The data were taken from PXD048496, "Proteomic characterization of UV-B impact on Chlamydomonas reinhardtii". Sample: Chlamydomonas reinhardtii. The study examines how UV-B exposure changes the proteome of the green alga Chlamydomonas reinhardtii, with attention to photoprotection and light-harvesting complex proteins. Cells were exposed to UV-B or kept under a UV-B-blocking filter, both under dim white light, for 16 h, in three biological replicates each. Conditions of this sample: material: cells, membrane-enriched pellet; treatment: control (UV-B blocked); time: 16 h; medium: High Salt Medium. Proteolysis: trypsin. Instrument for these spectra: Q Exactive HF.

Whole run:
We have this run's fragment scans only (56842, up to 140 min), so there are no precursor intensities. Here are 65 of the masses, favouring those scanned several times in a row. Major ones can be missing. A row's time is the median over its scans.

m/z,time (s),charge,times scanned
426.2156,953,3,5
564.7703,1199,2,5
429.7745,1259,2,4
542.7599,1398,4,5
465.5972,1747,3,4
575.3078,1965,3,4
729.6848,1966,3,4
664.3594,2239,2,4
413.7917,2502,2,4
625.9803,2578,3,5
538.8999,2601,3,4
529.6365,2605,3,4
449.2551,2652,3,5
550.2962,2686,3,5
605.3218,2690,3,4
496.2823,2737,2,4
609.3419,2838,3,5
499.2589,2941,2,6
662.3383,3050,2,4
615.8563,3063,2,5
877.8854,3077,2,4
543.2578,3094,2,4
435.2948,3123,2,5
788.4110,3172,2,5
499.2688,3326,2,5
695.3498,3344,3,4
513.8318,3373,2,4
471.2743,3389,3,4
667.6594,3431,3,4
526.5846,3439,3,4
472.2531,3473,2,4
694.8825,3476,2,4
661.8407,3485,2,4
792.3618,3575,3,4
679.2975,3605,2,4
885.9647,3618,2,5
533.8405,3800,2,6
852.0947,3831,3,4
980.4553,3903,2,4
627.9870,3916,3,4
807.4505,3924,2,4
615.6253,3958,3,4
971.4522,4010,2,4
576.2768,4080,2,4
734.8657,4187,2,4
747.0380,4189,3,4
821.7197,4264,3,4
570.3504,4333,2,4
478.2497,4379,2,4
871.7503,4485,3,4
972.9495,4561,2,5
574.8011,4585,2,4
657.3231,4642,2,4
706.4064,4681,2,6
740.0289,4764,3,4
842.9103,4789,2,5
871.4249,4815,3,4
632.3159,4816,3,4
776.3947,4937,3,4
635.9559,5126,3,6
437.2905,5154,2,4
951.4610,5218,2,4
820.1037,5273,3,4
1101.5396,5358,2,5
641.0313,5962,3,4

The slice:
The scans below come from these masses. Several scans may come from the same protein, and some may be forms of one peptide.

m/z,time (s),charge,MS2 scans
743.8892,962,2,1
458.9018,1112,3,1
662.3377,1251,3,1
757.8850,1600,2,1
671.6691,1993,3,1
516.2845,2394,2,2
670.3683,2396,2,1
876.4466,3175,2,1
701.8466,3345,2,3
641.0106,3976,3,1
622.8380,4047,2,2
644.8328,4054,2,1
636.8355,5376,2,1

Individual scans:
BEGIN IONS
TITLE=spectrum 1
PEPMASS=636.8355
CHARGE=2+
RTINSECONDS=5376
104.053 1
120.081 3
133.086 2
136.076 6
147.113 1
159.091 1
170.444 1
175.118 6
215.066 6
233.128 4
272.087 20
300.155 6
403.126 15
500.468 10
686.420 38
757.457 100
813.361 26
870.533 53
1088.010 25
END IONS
Putative IDs:
1) [Formyl]-DAGMIAGLEVLR (prob. 0.85)
Protein: Heat shock 70 kDa protein (HSP70, P25840)
Explained peaks: 757.46 = y(7); 870.53 = y(8); 686.42 = y(6); 272.09 = b(3); 403.13 = b(4); 215.07 = b(2); 300.16 = internal GLE; 175.12 = y(1); 104.05 = Imm-M

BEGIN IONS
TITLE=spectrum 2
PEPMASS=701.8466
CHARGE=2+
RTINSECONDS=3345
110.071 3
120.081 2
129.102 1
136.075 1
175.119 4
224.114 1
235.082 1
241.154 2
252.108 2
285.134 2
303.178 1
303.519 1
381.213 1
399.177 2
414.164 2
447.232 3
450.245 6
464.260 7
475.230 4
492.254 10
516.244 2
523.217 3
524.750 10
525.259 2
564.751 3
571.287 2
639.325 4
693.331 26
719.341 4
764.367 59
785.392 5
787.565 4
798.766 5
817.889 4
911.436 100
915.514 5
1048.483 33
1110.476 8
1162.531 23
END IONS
Putative IDs:
1) [Formyl]-LVNHFANEFQR (prob. 0.85)
Protein: Heat shock 70 kDa protein (HSP70, P25840)
Explained peaks: 911.44 = y(7); 764.37 = y(6); 693.33 = y(5); 1162.53 = y(9); 524.75 = y(8)(2+); 492.25 = b(4); 464.26 = a(4); 450.25 = y(3); 639.33 = b(5); 175.12 = y(1); 475.23 = b(4)-NH3; 110.07 = Imm-H; 241.15 = b(2); 252.11 = internal NH; 120.08 = Imm-F; 399.18 = internal NHF; 285.13 = internal HF; 303.18 = y(2); 224.11 = internal NH-CO

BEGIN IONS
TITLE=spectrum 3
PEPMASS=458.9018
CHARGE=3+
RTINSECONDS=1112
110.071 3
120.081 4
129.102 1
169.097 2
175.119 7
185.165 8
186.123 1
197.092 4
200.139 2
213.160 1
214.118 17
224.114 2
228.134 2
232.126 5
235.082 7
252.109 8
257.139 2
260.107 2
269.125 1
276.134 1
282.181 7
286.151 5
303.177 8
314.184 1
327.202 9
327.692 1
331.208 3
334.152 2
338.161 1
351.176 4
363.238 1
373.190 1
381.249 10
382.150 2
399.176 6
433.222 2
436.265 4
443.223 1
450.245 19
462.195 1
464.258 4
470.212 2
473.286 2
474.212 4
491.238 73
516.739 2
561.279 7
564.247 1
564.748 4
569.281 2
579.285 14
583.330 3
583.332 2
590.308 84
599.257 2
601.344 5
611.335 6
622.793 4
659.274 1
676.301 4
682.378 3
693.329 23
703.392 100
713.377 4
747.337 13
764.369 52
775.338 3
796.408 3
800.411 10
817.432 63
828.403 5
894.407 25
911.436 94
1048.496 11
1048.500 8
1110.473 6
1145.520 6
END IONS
Against scan 2, this peptide measures about 28.00 Da lighter. The peaks in common include that scan's y(1), y(2), y(3), y(5), y(6) and y(7). Shifted by that mass: scan 2's b(2) to 213.16, b(4) to 464.26, b(5) to 611.34.
Putative IDs:
1) LVNHFANEFQR (prob. 0.99)
Protein: Heat shock 70 kDa protein (HSP70, P25840)
Explained peaks: 911.44 = y(7); 764.37 = y(6); 894.41 = y(7)-NH3; 693.33 = y(5); 450.25 = y(3); 579.29 = y(4); 747.34 = y(6)-NH3; 1048.50 = y(8); 327.20 = b(3); 185.17 = a(2); 252.11 = internal NH; 303.18 = y(2); 561.28 = y(4)-H2O; 175.12 = y(1); 399.18 = internal NHF; 1145.52 = y(9)-NH3; 611.34 = b(5); 286.15 = y(2)-NH3; 120.08 = Imm-F; 351.18 = internal VNH; 464.26 = b(4); 436.27 = a(4); 622.79 = y(10)-NH3(2+); 676.30 = y(5)-NH3; 796.41 = b(7); 110.07 = Imm-H; 583.33 = a(5); 433.22 = y(3)-NH3; 224.11 = internal NH-CO; 470.21 = internal NHFA; 213.16 = b(2); 276.13 = internal FQ; 338.16 = y(5)-H2O(2+); 462.20 = internal FANE
Probable second peptide in the scan: VNLVC[Carbamidomethyl]VGR [z=2] - 214.12 = b(2); 331.21 = y(3); 491.24 = y(4); 590.31 = y(5); 703.39 = y(6); 817.43 = y(7)

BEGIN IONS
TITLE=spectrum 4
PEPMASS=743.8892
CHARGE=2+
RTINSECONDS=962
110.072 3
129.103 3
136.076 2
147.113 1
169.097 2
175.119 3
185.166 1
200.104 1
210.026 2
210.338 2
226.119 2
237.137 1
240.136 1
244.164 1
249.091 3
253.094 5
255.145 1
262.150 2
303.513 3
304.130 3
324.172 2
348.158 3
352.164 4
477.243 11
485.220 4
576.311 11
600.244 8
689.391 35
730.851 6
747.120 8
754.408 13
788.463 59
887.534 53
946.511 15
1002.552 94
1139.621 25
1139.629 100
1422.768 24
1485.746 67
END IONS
Putative IDs:
1) M[Oxidation]TVHDVVLVGGSTR (prob. 0.99)
Protein: Heat shock 70 kDa protein (HSP70, P25840)
Explained peaks: 1002.55 = y(10); 788.46 = y(8); 887.53 = y(9); 689.39 = y(7); 1139.62 = y(11); 576.31 = y(6); 477.24 = y(5); 600.24 = b(5); 253.09 = internal HD; 352.16 = internal VHD; 485.22 = b(4); 175.12 = y(1); 249.09 = b(2); 110.07 = Imm-H; 348.16 = b(3); 237.14 = internal VH

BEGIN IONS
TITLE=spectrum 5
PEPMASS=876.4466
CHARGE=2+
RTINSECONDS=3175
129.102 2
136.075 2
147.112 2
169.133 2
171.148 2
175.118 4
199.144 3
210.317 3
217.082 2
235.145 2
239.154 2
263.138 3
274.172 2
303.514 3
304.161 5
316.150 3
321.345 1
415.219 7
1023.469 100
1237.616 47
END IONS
Putative IDs:
1) VVSEVTLGYLAAEDER as its M+1 isotope (prob. 0.90)
Protein: CCR4-NOT transcription complex subunit 1 (CHLRE_14g632950v5, A0A2K3CYY3)
Explained peaks: 1023.47 = y(9); 1237.62 = y(11); 415.22 = b(4); 304.16 = y(2); 175.12 = y(1); 316.15 = internal VSE; 199.14 = b(2); 217.08 = internal SE; 136.08 = Imm-Y; 171.15 = a(2)

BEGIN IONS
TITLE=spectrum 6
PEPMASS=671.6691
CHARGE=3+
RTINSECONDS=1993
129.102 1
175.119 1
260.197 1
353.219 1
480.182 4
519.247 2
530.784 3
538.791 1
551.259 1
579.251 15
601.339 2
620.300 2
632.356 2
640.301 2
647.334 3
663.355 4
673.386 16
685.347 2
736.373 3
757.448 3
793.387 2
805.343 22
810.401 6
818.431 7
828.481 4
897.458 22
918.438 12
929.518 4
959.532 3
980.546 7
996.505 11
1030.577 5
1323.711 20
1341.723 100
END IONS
Putative IDs:
1) [Formyl]-AGAHDVPEIVVSYKNEEK (prob. 0.35)
Protein: Heat shock 70 kDa protein (HSP70, P25840), if the peptide is right
Explained peaks: 805.34 = b(8); 579.25 = b(6); 918.44 = b(9); 996.51 = y(8); 810.40 = y(6); 480.18 = b(5); 647.33 = y(5); 793.39 = y(6)-NH3; 519.25 = y(4); 129.10 = y(1)-H2O; 551.26 = a(6)

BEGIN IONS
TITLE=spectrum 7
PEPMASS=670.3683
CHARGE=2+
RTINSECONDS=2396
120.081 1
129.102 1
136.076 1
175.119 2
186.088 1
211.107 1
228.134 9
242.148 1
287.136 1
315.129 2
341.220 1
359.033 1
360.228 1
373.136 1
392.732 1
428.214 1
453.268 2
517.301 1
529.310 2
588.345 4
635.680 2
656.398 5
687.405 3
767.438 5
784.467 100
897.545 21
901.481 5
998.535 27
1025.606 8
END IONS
Putative IDs:
1) GAGEQLPVAALTGR (prob. 0.99)
Protein: CCR4-NOT transcription complex subunit 1 (CHLRE_14g632950v5, A0A2K3CYY3)
Explained peaks: 784.47 = y(8); 897.55 = y(9); 1025.61 = y(10); 767.44 = y(8)-NH3; 588.35 = y(6); 687.41 = y(7); 315.13 = b(4); 175.12 = y(1); 517.30 = y(5); 428.21 = internal GEQL; 186.09 = b(3); 242.15 = internal QL; 392.73 = y(8)(2+); 287.14 = a(4)

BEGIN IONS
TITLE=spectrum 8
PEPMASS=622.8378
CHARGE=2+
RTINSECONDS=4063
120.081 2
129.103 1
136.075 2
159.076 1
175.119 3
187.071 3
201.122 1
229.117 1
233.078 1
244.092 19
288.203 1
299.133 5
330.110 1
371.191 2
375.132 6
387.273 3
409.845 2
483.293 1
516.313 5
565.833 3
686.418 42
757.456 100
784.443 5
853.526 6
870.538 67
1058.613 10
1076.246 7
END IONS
Against scan 1, this peptide measures about 28.00 Da lighter. Shared peaks include scan 1's y(1), y(6), y(7) and y(8). Moved by the same mass: scan 1's b(2) to 187.07, b(3) to 244.09, b(4) to 375.13.
Putative IDs:
1) DAGMIAGLEVLR (prob. 0.99)
Protein: Heat shock 70 kDa protein (HSP70, P25840)
Explained peaks: 757.46 = y(7); 870.54 = y(8); 686.42 = y(6); 244.09 = b(3); 375.13 = b(4); 516.31 = y(4); 175.12 = y(1); 187.07 = b(2); 387.27 = y(3); 371.19 = internal AGLE; 159.08 = a(2); 288.20 = y(2); 201.12 = internal EV-CO; 229.12 = internal EV

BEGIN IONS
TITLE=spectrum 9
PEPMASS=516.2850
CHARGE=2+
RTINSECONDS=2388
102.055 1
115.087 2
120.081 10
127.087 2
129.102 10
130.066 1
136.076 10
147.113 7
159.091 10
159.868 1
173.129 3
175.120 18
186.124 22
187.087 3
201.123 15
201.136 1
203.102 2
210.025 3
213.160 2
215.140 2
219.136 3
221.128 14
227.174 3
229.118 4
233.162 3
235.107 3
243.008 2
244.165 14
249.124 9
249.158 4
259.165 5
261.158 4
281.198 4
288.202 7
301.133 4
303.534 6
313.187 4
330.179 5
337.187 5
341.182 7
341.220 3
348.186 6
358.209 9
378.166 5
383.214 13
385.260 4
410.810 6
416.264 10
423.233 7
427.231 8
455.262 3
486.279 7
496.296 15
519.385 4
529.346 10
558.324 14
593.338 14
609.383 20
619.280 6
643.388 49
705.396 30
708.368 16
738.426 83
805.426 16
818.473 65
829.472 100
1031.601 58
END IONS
Putative IDs:
1) TTWNLLQR (prob. 0.98)
Protein: CCR4-NOT transcription complex subunit 1 (CHLRE_14g632950v5, A0A2K3CYY3)
Explained peaks: 829.47 = y(6); 643.39 = y(5); 175.12 = y(1); 159.09 = Imm-W; 416.26 = y(3); 529.35 = y(4); 341.22 = internal NLL; 203.10 = b(2)

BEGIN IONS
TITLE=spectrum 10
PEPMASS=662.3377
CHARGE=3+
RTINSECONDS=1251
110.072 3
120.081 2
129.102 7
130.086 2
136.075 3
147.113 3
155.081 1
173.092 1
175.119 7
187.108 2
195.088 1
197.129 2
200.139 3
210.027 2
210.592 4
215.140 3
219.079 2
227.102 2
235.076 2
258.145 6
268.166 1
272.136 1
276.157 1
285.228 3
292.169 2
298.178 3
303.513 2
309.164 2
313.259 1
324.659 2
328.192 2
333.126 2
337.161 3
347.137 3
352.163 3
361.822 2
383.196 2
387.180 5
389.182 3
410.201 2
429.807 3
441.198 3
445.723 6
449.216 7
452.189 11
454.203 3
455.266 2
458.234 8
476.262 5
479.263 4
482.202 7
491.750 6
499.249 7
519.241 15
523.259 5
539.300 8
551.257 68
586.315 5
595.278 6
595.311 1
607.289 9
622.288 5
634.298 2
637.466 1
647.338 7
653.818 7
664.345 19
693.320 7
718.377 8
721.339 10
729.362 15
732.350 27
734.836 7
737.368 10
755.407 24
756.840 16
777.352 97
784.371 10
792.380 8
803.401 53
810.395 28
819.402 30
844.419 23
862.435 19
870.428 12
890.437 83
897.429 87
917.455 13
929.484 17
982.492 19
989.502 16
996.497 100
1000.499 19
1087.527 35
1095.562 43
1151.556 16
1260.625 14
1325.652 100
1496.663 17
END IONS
Putative IDs:
1) AGAHDVPEIVVSYKNEEK (prob. 0.99)
Protein: Heat shock 70 kDa protein (HSP70, P25840)
Explained peaks: 996.50 = y(8); 777.35 = b(8); 897.43 = y(7); 890.44 = b(9); 551.26 = b(6); 1095.56 = y(9); 810.40 = y(6); 862.44 = a(9); 989.50 = b(10); 519.24 = y(4); 452.19 = b(5); 792.38 = y(6)-H2O; 647.34 = y(5); 129.10 = y(1)-H2O; 449.22 = y(7)(2+); 445.72 = b(9)(2+); 258.15 = y(2)-H2O; 523.26 = a(6); 136.08 = Imm-Y; 147.11 = y(1); 337.16 = b(4); 441.20 = internal DVPE; 110.07 = Imm-H; 389.18 = b(8)(2+); 352.16 = internal HDV; 309.16 = a(4); 324.66 = b(7)(2+); 187.11 = internal VS; 197.13 = internal VP; 130.09 = y(1)-NH3; 227.10 = internal PE; 276.16 = y(2)

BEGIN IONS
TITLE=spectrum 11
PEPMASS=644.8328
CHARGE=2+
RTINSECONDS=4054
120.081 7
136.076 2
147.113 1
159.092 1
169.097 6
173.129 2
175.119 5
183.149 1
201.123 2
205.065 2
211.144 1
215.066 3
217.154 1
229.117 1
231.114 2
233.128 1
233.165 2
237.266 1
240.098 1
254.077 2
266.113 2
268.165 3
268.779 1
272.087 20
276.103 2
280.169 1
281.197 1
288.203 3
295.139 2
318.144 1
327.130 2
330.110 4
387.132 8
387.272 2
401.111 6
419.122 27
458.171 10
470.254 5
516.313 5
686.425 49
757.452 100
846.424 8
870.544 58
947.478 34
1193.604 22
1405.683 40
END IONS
Compared with scan 1, this peptide measures about 15.99 Da heavier. The peaks in common include that scan's b(2), b(3), y(1), y(6), y(7) and y(8). Shifted by that mass: that scan's b(4) to 419.12.
Putative IDs:
1) [Formyl]-DAGM[Oxidation]IAGLEVLR (prob. 0.85)
Protein: Heat shock 70 kDa protein (HSP70, P25840)
Explained peaks: 757.45 = y(7); 870.54 = y(8); 686.43 = y(6); 419.12 = b(4); 272.09 = b(3); 401.11 = b(4)-H2O; 175.12 = y(1); 516.31 = y(4); 215.07 = b(2); 288.20 = y(2); 387.27 = y(3); 254.08 = b(3)-H2O; 276.10 = internal AGM[Oxidation]; 201.12 = internal EV-CO; 205.07 = internal GM[Oxidation]; 229.12 = internal EV

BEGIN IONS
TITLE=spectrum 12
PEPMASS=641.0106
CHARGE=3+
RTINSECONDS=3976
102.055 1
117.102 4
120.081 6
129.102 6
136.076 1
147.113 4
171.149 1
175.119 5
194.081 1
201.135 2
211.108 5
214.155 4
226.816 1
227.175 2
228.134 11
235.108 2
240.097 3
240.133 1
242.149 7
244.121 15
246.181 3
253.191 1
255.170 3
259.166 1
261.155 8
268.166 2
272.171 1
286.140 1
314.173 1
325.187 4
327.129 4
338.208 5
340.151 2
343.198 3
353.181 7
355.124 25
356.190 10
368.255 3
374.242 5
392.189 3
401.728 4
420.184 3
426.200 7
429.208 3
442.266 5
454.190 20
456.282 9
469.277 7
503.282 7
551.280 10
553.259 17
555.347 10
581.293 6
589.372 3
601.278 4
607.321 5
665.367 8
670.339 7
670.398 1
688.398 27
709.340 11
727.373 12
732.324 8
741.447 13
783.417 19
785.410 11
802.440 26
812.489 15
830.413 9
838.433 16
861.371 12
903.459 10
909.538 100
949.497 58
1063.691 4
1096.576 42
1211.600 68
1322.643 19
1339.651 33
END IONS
Putative IDs:
1) VQQLLQDFFNGKELNK (prob. 0.99)
Protein: Heat shock 70 kDa protein (HSP70, P25840)
Explained peaks: 1211.60 = y(10); 1096.58 = y(9); 1339.65 = y(11); 688.40 = y(6); 802.44 = y(7); 1322.64 = y(11)-NH3; 783.42 = y(13)(2+); 228.13 = b(2); 785.41 = y(7)-NH3; 356.19 = b(3); 261.16 = y(2); 503.28 = y(4); 469.28 = b(4); 670.34 = y(11)(2+); 242.15 = internal QL; 129.10 = y(1)-H2O; 120.08 = Imm-F; 211.11 = b(2)-NH3; 374.24 = y(3); 214.16 = internal QL-CO; 147.11 = y(1); 401.73 = y(7)(2+); 429.21 = internal NGKE; 227.18 = internal LL; 102.06 = Imm-E

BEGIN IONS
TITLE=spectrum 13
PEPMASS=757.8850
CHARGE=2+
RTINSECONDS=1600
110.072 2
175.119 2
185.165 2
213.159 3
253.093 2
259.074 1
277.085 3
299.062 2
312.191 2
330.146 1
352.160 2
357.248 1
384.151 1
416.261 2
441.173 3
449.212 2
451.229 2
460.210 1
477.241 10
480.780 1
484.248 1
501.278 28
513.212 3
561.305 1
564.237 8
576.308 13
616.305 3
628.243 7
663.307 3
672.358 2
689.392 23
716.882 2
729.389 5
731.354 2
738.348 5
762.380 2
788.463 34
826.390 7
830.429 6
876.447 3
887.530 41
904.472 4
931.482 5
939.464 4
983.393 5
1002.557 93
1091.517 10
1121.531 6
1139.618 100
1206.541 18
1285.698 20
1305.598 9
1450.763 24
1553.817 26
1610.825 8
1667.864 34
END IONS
Relative to scan 4, this peptide measures about 27.99 Da heavier. The peaks in common include scan 4's y(1), y(5), y(6), y(7), y(8), y(9), y(10) and y(11). Moved by the same mass: scan 4's b(2) to 277.09, b(4) to 513.21, b(5) to 628.24.
Putative IDs:
1) [Formyl]-M[Oxidation]TVHDVVLVGGSTR (prob. 0.85)
Protein: Heat shock 70 kDa protein (HSP70, P25840)
Explained peaks: 1139.62 = y(11); 1002.56 = y(10); 887.53 = y(9); 788.46 = y(8); 689.39 = y(7); 576.31 = y(6); 477.24 = y(5); 564.24 = b(5)-CH4SO; 628.24 = b(5); 939.46 = b(8); 277.09 = b(2); 663.31 = b(6)-CH4SO; 213.16 = internal VL; 513.21 = b(4); 352.16 = internal VHD; 185.17 = internal VL-CO; 762.38 = b(7)-CH4SO; 253.09 = internal HD; 175.12 = y(1); 449.21 = b(4)-CH4SO; 110.07 = Imm-H; 451.23 = internal VHDV; 259.07 = b(2)-H2O; 561.31 = y(11)-H2O(2+); 460.21 = y(5)-NH3

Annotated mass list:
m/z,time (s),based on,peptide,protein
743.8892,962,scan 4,M[Oxidation]TVHDVVLVGGSTR,HSP70
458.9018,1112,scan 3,LVNHFANEFQR,HSP70
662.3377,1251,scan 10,AGAHDVPEIVVSYKNEEK,HSP70
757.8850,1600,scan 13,[Formyl]-M[Oxidation]TVHDVVLVGGSTR,HSP70
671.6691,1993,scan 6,[Formyl]-AGAHDVPEIVVSYKNEEK (only a guess),"HSP70, if the peptide is right"
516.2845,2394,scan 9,TTWNLLQR,CCR4-NOT transcription complex subunit 1 (A0A2K3CYY3)
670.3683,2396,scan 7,GAGEQLPVAALTGR,CCR4-NOT transcription complex subunit 1 (A0A2K3CYY3)
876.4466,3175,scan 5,VVSEVTLGYLAAEDER as its M+1 isotope,CCR4-NOT transcription complex subunit 1 (A0A2K3CYY3)
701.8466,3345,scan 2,[Formyl]-LVNHFANEFQR,HSP70
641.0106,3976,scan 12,VQQLLQDFFNGKELNK,HSP70
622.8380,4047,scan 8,DAGMIAGLEVLR,HSP70
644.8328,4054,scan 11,[Formyl]-DAGM[Oxidation]IAGLEVLR,HSP70
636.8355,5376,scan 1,[Formyl]-DAGMIAGLEVLR,HSP70

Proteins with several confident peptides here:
- Scans 1, 2, 3, 4, 8, 10, 11, 12 and 13: 5 peptides of Heat shock 70 kDa protein (HSP70, P25840). These scans cover residues 97-114, 164-175, 243-253, 335-348 and 352-367 of its 650 residues. Scan 6 may belong here too.
- Scans 5, 7 and 9: 3 peptides of CCR4-NOT transcription complex subunit 1 (CHLRE_14g632950v5, A0A2K3CYY3). These scans cover residues 150-163, 258-265 and 1596-1611 of its 2314 residues.